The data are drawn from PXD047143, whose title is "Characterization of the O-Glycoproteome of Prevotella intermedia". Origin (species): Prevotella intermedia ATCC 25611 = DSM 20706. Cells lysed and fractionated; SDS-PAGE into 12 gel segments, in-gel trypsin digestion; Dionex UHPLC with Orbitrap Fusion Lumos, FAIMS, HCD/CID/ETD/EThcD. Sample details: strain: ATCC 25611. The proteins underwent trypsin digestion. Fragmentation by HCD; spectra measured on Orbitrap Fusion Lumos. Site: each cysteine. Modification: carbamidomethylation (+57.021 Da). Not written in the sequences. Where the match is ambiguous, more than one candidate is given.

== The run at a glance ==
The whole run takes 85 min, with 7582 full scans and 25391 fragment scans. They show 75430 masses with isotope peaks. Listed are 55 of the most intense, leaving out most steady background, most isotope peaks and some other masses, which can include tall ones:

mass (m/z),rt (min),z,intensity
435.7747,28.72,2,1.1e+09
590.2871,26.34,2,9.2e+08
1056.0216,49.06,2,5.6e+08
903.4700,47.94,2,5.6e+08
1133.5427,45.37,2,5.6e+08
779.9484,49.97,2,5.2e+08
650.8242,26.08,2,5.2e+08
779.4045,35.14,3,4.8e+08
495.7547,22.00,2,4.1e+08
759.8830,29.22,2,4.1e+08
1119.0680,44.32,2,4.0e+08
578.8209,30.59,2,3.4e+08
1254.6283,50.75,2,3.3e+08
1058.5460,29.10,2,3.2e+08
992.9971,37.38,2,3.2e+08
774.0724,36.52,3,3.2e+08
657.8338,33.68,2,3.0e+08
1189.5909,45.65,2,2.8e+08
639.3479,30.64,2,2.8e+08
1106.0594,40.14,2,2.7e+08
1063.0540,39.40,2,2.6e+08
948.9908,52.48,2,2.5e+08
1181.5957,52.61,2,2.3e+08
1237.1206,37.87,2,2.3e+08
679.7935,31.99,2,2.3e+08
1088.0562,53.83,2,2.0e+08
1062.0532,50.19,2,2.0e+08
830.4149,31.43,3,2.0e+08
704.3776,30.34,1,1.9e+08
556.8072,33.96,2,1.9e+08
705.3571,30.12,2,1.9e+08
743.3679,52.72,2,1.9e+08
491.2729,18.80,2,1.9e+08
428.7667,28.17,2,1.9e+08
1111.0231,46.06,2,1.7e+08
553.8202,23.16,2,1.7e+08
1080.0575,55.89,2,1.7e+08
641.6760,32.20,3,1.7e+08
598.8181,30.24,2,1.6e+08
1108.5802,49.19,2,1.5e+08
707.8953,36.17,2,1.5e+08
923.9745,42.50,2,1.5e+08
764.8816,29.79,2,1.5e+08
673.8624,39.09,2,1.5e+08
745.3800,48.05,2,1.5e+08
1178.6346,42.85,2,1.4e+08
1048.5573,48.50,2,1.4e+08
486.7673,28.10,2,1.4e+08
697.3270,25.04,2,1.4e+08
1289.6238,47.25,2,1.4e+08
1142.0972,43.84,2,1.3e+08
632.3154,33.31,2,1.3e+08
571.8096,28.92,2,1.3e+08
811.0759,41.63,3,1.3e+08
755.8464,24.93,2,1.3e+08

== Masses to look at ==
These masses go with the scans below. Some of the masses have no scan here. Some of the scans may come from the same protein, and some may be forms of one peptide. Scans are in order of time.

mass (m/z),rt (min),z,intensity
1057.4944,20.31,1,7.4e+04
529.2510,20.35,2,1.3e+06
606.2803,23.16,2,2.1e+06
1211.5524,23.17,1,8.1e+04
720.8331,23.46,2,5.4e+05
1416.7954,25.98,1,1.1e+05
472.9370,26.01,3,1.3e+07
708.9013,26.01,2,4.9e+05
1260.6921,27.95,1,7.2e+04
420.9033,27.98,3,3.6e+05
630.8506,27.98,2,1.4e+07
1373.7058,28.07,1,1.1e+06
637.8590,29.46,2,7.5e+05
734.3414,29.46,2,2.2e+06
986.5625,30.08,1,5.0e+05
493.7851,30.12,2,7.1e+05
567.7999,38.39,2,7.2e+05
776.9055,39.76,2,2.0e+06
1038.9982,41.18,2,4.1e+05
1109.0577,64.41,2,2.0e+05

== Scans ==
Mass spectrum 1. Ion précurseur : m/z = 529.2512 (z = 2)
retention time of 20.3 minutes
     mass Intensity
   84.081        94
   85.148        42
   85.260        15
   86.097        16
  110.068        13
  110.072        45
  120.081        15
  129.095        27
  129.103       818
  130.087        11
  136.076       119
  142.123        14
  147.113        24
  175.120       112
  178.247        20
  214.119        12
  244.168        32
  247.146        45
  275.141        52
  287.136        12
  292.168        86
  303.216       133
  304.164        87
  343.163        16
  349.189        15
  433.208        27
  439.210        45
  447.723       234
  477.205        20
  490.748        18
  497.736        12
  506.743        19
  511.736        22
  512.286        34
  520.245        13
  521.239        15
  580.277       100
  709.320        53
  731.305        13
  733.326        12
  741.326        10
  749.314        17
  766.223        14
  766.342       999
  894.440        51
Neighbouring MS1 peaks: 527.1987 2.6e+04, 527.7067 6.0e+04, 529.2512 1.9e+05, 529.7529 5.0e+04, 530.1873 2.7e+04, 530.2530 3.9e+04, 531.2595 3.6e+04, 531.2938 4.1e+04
Ion assignments: 175.120 (y1 +R) | 304.164 (y2 +E) | 433.208 (y3 +E) | 580.277 (y4 +F) | 709.320 (y5 +E) | 766.342 (y6 +G) | 894.440 (y7 +K) | 447.723 (y7^2) | 292.168 (b2 +YK) | 349.189 (b3 +G) | 287.136 (y2-NH3) | 749.314 (y6-NH3) | 439.210 (y7-NH3^2) | 275.141 (b2-NH3) | 520.245 (p-H2O^2) | 84.081 (Imm-K-NH3) | 120.081 (Imm-F) | 136.076 (Imm-Y)
Call: YKGEFEER
Certainty: high
Close rivals: none close
Protein: Chaperone protein ClpB (clpB, A0AAJ3VBV2)

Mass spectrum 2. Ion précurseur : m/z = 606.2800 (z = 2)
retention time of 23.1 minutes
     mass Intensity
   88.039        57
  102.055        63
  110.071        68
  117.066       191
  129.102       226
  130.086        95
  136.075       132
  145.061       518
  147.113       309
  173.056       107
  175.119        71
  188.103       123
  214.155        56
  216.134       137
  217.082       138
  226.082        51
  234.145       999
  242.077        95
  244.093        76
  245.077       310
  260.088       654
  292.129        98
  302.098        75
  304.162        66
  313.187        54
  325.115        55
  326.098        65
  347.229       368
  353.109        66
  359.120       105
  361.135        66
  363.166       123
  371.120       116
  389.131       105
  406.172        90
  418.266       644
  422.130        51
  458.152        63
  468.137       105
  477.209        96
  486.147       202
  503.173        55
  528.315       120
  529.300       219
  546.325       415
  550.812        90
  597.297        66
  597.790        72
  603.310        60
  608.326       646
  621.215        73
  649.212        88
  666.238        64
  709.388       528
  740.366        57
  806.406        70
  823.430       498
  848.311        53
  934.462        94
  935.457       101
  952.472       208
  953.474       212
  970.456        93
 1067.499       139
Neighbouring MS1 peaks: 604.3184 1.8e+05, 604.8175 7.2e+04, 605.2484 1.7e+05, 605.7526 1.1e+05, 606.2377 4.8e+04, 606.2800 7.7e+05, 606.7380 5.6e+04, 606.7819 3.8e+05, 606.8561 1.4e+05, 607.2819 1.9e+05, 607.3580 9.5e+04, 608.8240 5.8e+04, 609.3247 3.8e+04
Ion assignments: 147.113 (y1 +K) | 234.145 (y2 +S) | 347.229 (y3 +L) | 418.266 (y4 +A) | 546.325 (y5 +Q) | 709.388 (y6 +Y) | 823.430 (y7 +N) | 952.472 (y8 +E) | 1067.499 (y9 +D) | 145.061 (b2 +SG) | 260.088 (b3 +D) | 389.131 (b4 +E) | 503.173 (b5 +N) | 666.238 (b6 +Y) | 129.102 (y1-H2O) | 130.086 (y1-NH3) | 216.134 (y2-H2O) | 528.315 (y5-H2O) | 529.300 (y5-NH3) | 806.406 (y7-NH3) | 934.462 (y8-H2O) | 242.077 (b3-H2O) | 371.120 (b4-H2O) | 486.147 (b5-NH3) | 649.212 (b6-NH3) | 848.311 (b8-NH3) | 117.066 (a2) | 361.135 (a4) | 173.056 (internal GD) | 217.082 (internal DE-CO) | 226.082 (internal EN-H2O) | 244.093 (internal EN) | 245.077 (internal DE) | 292.129 (internal YQ) | 302.098 (internal GDE) | 313.187 (internal QAL) | 359.120 (internal DEN) | 363.166 (internal YQA) | 406.172 (internal NYQ) | 477.209 (internal NYQA) | 88.039 (Imm-D) | 102.055 (Imm-E) | 136.075 (Imm-Y) | 953.474 (y8 13C)
Call: SGDENYQALSK
Certainty: high
Close rivals: none close
Protein: Chaperone protein ClpB (clpB, A0AAJ3VBV2)

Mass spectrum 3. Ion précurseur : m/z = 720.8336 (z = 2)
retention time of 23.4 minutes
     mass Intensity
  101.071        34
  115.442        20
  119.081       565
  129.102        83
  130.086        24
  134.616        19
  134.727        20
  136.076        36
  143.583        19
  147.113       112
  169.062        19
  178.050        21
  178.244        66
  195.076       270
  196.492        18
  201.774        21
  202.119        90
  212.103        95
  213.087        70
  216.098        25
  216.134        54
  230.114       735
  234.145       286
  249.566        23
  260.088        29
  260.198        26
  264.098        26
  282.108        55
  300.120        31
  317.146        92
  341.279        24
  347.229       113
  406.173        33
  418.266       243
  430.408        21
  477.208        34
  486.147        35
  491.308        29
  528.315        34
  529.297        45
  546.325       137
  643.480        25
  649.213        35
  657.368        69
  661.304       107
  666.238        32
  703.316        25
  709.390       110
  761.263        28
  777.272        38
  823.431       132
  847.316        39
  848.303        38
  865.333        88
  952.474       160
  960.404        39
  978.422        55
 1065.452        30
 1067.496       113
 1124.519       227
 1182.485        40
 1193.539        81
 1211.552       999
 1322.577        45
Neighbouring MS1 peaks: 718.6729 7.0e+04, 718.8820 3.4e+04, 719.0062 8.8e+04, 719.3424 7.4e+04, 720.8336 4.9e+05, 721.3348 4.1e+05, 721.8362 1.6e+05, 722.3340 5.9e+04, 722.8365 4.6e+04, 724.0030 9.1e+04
Compared with scan 2, the neutral mass is about 229.11 Da heavier. Recurring here: that scan's y2, y3, y4, y5, y6, y7, y8 and y9.
Ion assignments: 147.113 (y1 +K) | 234.145 (y2 +S) | 347.229 (y3 +L) | 418.266 (y4 +A) | 546.325 (y5 +Q) | 709.390 (y6 +Y) | 823.431 (y7 +N) | 952.474 (y8 +E) | 1067.496 (y9 +D) | 1124.519 (y10 +G) | 1211.552 (y11 +S) | 230.114 (b2 +TQ) | 317.146 (b3 +S) | 129.102 (y1-H2O) | 130.086 (y1-NH3) | 216.134 (y2-H2O) | 528.315 (y5-H2O) | 529.297 (y5-NH3) | 1193.539 (y11-H2O) | 1322.577 (y12-NH3) | 661.304 (y12-H2O^2) | 212.103 (b2-H2O) | 213.087 (b2-NH3) | 300.120 (b3-NH3) | 202.119 (a2) | 216.098 (internal QS) | 260.088 (internal SGD) | 406.173 (internal NYQ) | 477.208 (internal NYQA) | 101.071 (Imm-Q) | 136.076 (Imm-Y)
Call: TQSGDENYQALSK
Certainty: high
Close rivals: none close
Protein: Chaperone protein ClpB (clpB, A0AAJ3VBV2)

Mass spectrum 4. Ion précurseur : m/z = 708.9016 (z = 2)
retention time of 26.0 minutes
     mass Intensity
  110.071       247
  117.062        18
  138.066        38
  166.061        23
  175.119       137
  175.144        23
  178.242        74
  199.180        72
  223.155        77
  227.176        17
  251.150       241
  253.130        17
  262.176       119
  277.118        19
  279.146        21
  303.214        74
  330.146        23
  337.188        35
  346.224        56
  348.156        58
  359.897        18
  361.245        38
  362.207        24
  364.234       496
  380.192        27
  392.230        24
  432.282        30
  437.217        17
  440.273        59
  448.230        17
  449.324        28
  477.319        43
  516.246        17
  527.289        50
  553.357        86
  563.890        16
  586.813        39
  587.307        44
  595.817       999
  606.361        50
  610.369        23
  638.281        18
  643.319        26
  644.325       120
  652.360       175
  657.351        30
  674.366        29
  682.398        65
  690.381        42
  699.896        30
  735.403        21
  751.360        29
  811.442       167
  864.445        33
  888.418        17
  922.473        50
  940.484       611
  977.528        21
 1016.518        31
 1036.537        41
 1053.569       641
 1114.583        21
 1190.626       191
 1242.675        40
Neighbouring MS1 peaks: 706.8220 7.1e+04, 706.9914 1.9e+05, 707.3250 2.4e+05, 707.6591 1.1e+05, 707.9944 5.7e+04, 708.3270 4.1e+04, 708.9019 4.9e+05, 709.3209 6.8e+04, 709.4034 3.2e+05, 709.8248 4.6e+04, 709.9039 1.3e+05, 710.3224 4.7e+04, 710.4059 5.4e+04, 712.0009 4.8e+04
Ion assignments: 175.119 (y1 +R) | 303.214 (y2 +K) | 440.273 (y3 +H) | 553.357 (y4 +L) | 682.398 (y5 +E) | 811.442 (y6 +E) | 940.484 (y7 +E) | 1053.569 (y8 +L) | 527.289 (y8^2) | 1190.626 (y9 +H) | 595.817 (y9^2) | 652.360 (y10^2 +L) | 227.176 (b2 +LL) | 364.234 (b3 +H) | 477.319 (b4 +L) | 606.361 (b5 +E) | 735.403 (b6 +E) | 864.445 (b7 +E) | 977.528 (b8 +L) | 1114.583 (b9 +H) | 1242.675 (b10 +K) | 922.473 (y7-H2O) | 1036.537 (y8-NH3) | 586.813 (y9-H2O^2) | 587.307 (y9-NH3^2) | 346.224 (b3-H2O) | 199.180 (a2) | 449.324 (a4) | 699.896 (p-H2O^2) | 223.155 (internal LH-CO) | 251.150 (internal LH) | 380.192 (internal HLE) | 110.071 (Imm-H)
Call: LLHLEEELHKR
Certainty: high
Close rivals: none close
Protein: Chaperone protein ClpB (clpB, A0AAJ3VBV2)

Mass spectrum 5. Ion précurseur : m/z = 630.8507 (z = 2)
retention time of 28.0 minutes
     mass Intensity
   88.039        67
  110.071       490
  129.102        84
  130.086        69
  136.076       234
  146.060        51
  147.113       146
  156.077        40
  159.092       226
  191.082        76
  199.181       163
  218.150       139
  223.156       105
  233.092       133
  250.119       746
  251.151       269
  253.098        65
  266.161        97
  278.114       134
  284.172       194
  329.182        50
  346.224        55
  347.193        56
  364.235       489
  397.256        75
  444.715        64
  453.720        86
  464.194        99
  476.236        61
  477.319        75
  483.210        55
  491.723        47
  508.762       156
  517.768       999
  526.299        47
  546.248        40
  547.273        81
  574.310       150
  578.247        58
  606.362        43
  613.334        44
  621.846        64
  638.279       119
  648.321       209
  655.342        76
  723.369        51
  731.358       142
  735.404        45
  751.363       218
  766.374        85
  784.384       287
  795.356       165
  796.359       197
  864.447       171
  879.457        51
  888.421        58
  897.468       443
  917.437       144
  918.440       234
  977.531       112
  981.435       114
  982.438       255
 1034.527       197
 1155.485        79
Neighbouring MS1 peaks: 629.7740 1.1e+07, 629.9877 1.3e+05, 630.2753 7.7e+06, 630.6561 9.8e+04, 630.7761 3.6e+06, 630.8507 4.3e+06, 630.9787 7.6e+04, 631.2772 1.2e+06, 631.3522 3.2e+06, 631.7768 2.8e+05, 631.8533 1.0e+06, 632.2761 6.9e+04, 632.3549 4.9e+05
Against scan 4, this peptide measures about 156.10 Da lighter. Recurring here: scan 4's b3, b4, b5, b6, b7 and b8. Shifted by that mass: that scan's y2 to 147.113 (y1 here), y3 to 284.172 (y2 here), y4 to 397.256 (y3 here), y5 to 526.299 (y4 here), y6 to 655.342 (y5 here).
Ion assignments: 147.113 (y1 +K) | 284.172 (y2 +H) | 397.256 (y3 +L) | 526.299 (y4 +E) | 655.342 (y5 +E) | 784.384 (y6 +E) | 897.468 (y7 +L) | 1034.527 (y8 +H) | 517.768 (y8^2) | 574.310 (y9^2 +L) | 364.235 (b3 +LLH) | 477.319 (b4 +L) | 606.362 (b5 +E) | 735.404 (b6 +E) | 864.447 (b7 +E) | 977.531 (b8 +L) | 129.102 (y1-H2O) | 130.086 (y1-NH3) | 266.161 (y2-H2O) | 766.374 (y6-H2O) | 879.457 (y7-H2O) | 508.762 (y8-H2O^2) | 346.224 (b3-H2O) | 199.181 (a2) | 621.846 (p-H2O^2) | 223.156 (internal LH-CO) | 251.151 (internal LH) | 110.071 (Imm-H)
Call: LLHLEEELHK
Certainty: high
Close rivals: none close
Protein: Chaperone protein ClpB (clpB, A0AAJ3VBV2)

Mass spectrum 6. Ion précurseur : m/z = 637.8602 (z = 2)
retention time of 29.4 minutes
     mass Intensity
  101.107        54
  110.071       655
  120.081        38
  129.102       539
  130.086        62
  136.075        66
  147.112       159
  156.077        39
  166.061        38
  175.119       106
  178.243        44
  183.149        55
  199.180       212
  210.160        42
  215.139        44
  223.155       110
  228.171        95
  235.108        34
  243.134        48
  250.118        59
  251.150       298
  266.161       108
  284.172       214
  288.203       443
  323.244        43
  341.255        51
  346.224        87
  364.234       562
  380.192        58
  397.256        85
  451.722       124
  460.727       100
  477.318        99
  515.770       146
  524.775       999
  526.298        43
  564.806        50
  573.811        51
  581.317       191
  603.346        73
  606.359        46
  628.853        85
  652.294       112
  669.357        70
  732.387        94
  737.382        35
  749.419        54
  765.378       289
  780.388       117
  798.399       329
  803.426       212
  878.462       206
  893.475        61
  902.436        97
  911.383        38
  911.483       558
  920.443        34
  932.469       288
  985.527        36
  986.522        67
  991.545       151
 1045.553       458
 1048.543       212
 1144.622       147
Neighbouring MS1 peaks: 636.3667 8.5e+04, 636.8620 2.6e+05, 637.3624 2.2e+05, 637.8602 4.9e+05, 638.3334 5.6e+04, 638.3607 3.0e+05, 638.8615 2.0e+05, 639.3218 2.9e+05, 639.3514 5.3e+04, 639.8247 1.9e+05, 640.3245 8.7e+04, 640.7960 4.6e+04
Compared with scan 5, this peptide measures about 14.02 Da heavier. Shared peaks include that scan's b3, b4, b5, y1, y2, y3 and y4. Shifted by that mass: scan 5's b6 to 749.419, b7 to 878.462, b8 to 991.545, y5 to 669.357, y6 to 798.399.
Ion assignments: 147.112 (y1 +K) | 284.172 (y2 +H) | 397.256 (y3 +L) | 526.298 (y4 +E) | 669.357 (y5 +E[Methyl]) | 798.399 (y6 +E) | 911.483 (y7 +L) | 1048.543 (y8 +H) | 524.775 (y8^2) | 581.317 (y9^2 +L) | 364.234 (b3 +LLH) | 477.318 (b4 +L) | 606.359 (b5 +E) | 749.419 (b6 +E[Methyl]) | 878.462 (b7 +E) | 991.545 (b8 +L) | 564.806 (b9^2 +H) | 129.102 (y1-H2O) | 130.086 (y1-NH3) | 266.161 (y2-H2O) | 780.388 (y6-H2O) | 893.475 (y7-H2O) | 515.770 (y8-H2O^2) | 346.224 (b3-H2O) | 199.180 (a2) | 628.853 (p-H2O^2) | 215.139 (internal LE-CO) | 223.155 (internal LH-CO) | 243.134 (internal LE) | 251.150 (internal LH) | 380.192 (internal HLE) | 101.107 (Imm-K) | 110.071 (Imm-H)
Call: LLHLEE[Methyl]ELHK
Certainty: fairly high
Close rivals: none close
Protein: Chaperone protein ClpB (clpB, A0AAJ3VBV2)

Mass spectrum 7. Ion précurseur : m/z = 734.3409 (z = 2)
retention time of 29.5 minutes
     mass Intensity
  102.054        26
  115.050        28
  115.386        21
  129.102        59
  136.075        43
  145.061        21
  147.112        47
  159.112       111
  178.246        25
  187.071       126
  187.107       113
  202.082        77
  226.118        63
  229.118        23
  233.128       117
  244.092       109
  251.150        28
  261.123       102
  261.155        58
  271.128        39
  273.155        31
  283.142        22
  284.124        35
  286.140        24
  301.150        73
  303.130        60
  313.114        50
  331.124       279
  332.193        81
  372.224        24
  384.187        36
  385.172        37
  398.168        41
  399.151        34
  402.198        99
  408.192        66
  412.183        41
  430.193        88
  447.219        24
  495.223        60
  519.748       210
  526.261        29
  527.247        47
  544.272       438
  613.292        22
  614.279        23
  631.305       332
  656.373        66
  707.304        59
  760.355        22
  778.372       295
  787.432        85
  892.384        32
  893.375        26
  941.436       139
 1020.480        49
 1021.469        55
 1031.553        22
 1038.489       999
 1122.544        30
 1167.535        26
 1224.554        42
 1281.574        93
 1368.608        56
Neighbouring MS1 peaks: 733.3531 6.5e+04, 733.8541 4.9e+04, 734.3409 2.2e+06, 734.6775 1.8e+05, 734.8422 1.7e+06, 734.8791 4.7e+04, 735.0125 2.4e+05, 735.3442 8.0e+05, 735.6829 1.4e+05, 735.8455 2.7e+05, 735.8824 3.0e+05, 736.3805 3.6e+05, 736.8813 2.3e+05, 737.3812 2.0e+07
Ion assignments: 147.112 (y1 +K) | 261.155 (y2 +N) | 332.193 (y3 +A) | 447.219 (y4 +D) | 544.272 (y5 +P) | 631.305 (y6 +S) | 778.372 (y7 +F) | 941.436 (y8 +Y) | 1038.489 (y9 +P) | 519.748 (y9^2) | 1167.535 (y10 +E) | 1224.554 (y11 +G) | 1281.574 (y12 +G) | 1368.608 (y13 +S) | 187.107 (b2 +VS) | 301.150 (b4 +GG) | 430.193 (b5 +E) | 527.247 (b6 +P) | 1021.469 (b10) | 129.102 (y1-H2O) | 526.261 (y5-H2O) | 613.292 (y6-H2O) | 614.279 (y6-NH3) | 760.355 (y7-H2O) | 1020.480 (y9-H2O) | 226.118 (b3-H2O) | 283.142 (b4-H2O) | 412.183 (b5-H2O) | 159.112 (a2) | 273.155 (a4) | 402.198 (a5) | 115.050 (internal GG) | 145.061 (internal SG) | 187.071 (internal GE) | 202.082 (internal SGG) | 233.128 (internal PY-CO) | 244.092 (internal GGE) | 261.123 (internal PY) | 284.124 (internal GEP) | 331.124 (internal SGGE) | 398.168 (internal YFS) | 408.192 (internal PYF) | 495.223 (internal PYFS) | 707.304 (internal PYFSPD) | 102.054 (Imm-E) | 136.075 (Imm-Y)
Call: VSGGEPYFSPDANK
Certainty: high
Close rivals: none close
Protein: Chaperone protein ClpB (clpB, A0AAJ3VBV2)

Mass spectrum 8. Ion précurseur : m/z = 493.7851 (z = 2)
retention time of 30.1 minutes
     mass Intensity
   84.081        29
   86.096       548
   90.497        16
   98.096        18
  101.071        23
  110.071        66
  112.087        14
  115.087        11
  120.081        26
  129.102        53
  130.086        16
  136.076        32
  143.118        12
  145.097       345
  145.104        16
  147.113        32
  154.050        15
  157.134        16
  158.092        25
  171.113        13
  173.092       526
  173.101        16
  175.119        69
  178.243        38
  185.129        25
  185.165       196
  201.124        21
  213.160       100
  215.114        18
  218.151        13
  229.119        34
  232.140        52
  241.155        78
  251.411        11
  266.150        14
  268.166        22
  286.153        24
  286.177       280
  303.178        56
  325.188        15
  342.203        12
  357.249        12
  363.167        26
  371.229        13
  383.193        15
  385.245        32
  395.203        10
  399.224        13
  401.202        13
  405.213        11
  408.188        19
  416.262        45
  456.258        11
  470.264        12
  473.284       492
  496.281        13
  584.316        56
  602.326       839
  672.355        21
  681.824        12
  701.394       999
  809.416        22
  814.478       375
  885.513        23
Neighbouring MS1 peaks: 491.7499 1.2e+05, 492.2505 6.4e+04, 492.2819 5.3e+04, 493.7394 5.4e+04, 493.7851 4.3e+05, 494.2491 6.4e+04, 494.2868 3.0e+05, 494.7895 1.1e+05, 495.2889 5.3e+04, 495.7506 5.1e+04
Ion assignments: 175.119 (y1 +R) | 232.140 (y2 +G) | 303.178 (y3 +A) | 416.262 (y4 +L) | 473.284 (y5 +G) | 602.326 (y6 +E) | 701.394 (y7 +V) | 814.478 (y8 +I) | 885.513 (y9 +A) | 173.092 (b2 +TA) | 286.177 (b3 +I) | 385.245 (b4 +V) | 158.092 (y1-NH3) | 215.114 (y2-NH3) | 286.153 (y3-NH3) | 456.258 (y5-NH3) | 584.316 (y6-H2O) | 268.166 (b3-H2O) | 496.281 (b5-H2O) | 145.097 (a2) | 357.249 (a4) | 143.118 (internal GL-CO) | 157.134 (internal AI-CO) | 171.113 (internal GL) | 185.129 (internal AI) | 185.165 (internal IV-CO) | 201.124 (internal VE-CO) | 213.160 (internal IV) | 229.119 (internal VE) | 342.203 (internal IVE) | 399.224 (internal IVEG) | 86.096 (Imm-L/I) | 112.087 (Imm-R-NH3)
Call: TAIVEGLAGR
Certainty: high
Close rivals: none close
Protein: Chaperone protein ClpB (clpB, A0AAJ3VBV2)

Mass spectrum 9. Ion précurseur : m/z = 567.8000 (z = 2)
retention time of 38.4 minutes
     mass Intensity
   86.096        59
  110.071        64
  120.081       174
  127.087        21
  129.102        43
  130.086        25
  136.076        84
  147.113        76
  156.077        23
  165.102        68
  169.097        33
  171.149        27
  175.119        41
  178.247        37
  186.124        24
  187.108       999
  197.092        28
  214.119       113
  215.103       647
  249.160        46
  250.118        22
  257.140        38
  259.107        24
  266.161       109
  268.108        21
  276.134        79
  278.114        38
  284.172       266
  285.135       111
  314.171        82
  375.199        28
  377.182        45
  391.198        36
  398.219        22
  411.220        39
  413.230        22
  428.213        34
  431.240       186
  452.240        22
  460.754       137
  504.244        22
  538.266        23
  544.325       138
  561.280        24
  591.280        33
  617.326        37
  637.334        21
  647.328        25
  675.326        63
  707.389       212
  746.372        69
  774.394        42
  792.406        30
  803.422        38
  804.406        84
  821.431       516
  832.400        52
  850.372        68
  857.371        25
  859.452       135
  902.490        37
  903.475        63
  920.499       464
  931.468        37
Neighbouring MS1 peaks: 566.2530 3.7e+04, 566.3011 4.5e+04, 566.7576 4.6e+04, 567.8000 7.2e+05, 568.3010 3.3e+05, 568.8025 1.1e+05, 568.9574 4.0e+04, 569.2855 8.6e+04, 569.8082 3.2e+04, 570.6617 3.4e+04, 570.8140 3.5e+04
Ion assignments: 147.113 (y1 +K) | 284.172 (y2 +H) | 431.240 (y3 +F) | 544.325 (y4 +L) | 707.389 (y5 +Y) | 821.431 (y6 +N) | 411.220 (y6^2) | 920.499 (y7 +V) | 460.754 (y7^2) | 215.103 (b2 +DV) | 314.171 (b3 +V) | 428.213 (b4 +N) | 591.280 (b5 +Y) | 129.102 (y1-H2O) | 130.086 (y1-NH3) | 266.161 (y2-H2O) | 413.230 (y3-H2O) | 804.406 (y6-NH3) | 903.475 (y7-NH3) | 452.240 (y7-NH3^2) | 197.092 (b2-H2O) | 187.108 (a2) | 186.124 (internal VN-CO) | 214.119 (internal VN) | 250.118 (internal NY-CO) | 257.140 (internal FH-CO) | 278.114 (internal NY) | 285.135 (internal FH) | 377.182 (internal VNY) | 391.198 (internal NYL) | 398.219 (internal LFH) | 538.266 (internal NYLF) | 561.280 (internal YLFH) | 86.096 (Imm-L/I) | 110.071 (Imm-H) | 120.081 (Imm-F) | 136.076 (Imm-Y)
Call: DVVNYLFHK
Certainty: high
Close rivals: none close
Protein: Chaperone protein ClpB (clpB, A0AAJ3VBV2)

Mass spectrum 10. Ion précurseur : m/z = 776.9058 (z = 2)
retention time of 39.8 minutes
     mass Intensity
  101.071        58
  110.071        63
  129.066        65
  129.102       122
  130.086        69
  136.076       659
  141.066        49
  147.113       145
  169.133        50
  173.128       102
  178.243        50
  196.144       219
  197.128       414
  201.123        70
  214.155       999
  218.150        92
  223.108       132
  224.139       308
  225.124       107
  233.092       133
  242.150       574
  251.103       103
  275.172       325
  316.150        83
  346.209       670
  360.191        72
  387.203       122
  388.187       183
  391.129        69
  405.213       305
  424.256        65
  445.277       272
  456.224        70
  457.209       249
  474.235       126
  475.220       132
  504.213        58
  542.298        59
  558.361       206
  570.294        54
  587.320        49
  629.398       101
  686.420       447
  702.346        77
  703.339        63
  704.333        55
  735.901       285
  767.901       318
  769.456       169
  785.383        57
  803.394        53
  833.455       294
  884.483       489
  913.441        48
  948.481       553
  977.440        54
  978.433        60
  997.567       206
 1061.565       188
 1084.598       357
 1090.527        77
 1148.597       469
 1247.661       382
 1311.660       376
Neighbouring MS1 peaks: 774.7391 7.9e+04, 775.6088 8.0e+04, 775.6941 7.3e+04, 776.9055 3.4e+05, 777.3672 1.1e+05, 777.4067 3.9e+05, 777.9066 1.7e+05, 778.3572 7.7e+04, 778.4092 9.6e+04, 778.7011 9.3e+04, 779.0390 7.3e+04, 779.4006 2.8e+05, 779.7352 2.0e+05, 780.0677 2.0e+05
Ion assignments: 147.113 (y1 +K) | 218.150 (y2 +A) | 275.172 (y3 +G) | 346.209 (y4 +A) | 445.277 (y5 +V) | 558.361 (y6 +L) | 629.398 (y7 +A) | 686.420 (y8 +G) | 833.455 (y9 +M[Oxidation]) | 948.481 (y10 +D) | 1061.565 (y11 +L) | 1148.597 (y12 +S) | 1311.660 (y13 +Y) | 242.150 (b2 +QL) | 405.213 (b3 +Y) | 129.102 (y1-H2O) | 130.086 (y1-NH3) | 201.123 (y2-NH3) | 769.456 (y9-CH4SO) | 884.483 (y10-CH4SO) | 997.567 (y11-CH4SO) | 1084.598 (y12-CH4SO) | 1247.661 (y13-CH4SO) | 224.139 (b2-H2O) | 225.124 (b2-NH3) | 387.203 (b3-H2O) | 388.187 (b3-NH3) | 474.235 (b4-H2O) | 475.220 (b4-NH3) | 587.320 (b5-H2O) | 702.346 (b6-H2O) | 803.394 (b7-CH4SO) | 977.440 (b9-H2O) | 1090.527 (b10-H2O) | 101.071 (a1) | 214.155 (a2) | 767.901 (p-H2O^2) | 129.066 (internal GA) | 223.108 (internal YS-CO) | 233.092 (internal YS-H2O) | 251.103 (internal YS) | 316.150 (internal SLD) | 391.129 (internal DM[Oxidation]GA) | 136.076 (Imm-Y)
Call: QLYSLDM[Oxidation]GALVAGAK
Certainty: high
Close rivals: none close
Protein: Chaperone protein ClpB (clpB, A0AAJ3VBV2)

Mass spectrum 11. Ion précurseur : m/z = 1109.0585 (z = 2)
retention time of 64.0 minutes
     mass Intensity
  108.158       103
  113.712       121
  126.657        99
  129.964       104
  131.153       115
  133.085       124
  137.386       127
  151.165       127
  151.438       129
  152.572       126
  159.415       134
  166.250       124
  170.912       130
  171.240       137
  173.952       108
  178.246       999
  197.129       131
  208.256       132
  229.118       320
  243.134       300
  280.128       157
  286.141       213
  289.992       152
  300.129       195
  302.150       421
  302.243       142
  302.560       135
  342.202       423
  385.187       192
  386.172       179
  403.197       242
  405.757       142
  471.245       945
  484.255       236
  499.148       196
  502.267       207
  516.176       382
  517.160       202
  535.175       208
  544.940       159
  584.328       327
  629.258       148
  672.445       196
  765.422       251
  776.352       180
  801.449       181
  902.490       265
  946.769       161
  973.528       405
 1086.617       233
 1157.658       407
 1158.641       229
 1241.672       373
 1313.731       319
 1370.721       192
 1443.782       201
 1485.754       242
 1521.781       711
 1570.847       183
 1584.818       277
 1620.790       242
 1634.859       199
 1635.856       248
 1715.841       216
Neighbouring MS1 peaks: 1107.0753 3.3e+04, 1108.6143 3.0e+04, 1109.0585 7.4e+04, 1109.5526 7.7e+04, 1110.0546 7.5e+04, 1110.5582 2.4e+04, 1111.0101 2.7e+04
Ion assignments: 672.445 (y6) | 1241.672 (y11) | 1370.721 (y12 +E) | 1485.754 (y13 +D) | 1584.818 (y14 +V) | 1715.841 (y15 +M) | 302.150 (b2 +[Delta:H(2)C(2)]-FQ) | 403.197 (b3 +T) | 502.267 (b4 +V) | 385.187 (b3-H2O) | 386.172 (b3-NH3) | 484.255 (b4-H2O)
Call: [Delta:H(2)C(2)]-FQTVMVDEPDEIDAISILR
Certainty: very low
Close rivals: [Delta:H(2)C(2)]-FQTVMVDEPDELDAISILR, very low
The sequence fits with Ile and with Leu.
Protein: Chaperone protein ClpB (clpB, A0AAJ3VBV2), if the peptide is right

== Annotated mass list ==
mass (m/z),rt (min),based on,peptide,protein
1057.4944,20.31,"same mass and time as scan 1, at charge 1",YKGEFEER,clpB
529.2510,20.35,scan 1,YKGEFEER,clpB
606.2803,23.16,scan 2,SGDENYQALSK,clpB
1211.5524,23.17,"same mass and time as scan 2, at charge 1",SGDENYQALSK,clpB
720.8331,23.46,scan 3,TQSGDENYQALSK,clpB
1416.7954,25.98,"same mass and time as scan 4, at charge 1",LLHLEEELHKR,clpB
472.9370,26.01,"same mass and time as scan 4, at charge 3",LLHLEEELHKR,clpB
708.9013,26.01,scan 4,LLHLEEELHKR,clpB
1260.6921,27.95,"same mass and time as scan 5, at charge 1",LLHLEEELHK,clpB
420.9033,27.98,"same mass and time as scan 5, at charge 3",LLHLEEELHK,clpB
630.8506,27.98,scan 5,LLHLEEELHK,clpB
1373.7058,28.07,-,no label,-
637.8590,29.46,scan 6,LLHLEE[Methyl]ELHK,clpB
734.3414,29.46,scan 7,VSGGEPYFSPDANK,clpB
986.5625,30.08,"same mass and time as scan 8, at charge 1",TAIVEGLAGR,clpB
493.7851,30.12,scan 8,TAIVEGLAGR,clpB
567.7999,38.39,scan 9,DVVNYLFHK,clpB
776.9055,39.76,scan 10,QLYSLDM[Oxidation]GALVAGAK,clpB
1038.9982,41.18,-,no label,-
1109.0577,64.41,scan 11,[Delta:H(2)C(2)]-FQTVMVDEPDEIDAISILR (only a guess),"clpB, if the peptide is right"

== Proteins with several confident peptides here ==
- Scans 1, 2, 3, 4, 5, 6, 7, 8, 9 and 10: 9 peptides of Chaperone protein ClpB (clpB, A0AAJ3VBV2). These scans cover residues 44-52, 74-87, 149-161, 211-220, 234-256 and 557-567 of its 862 residues. Scan 11 may belong here too.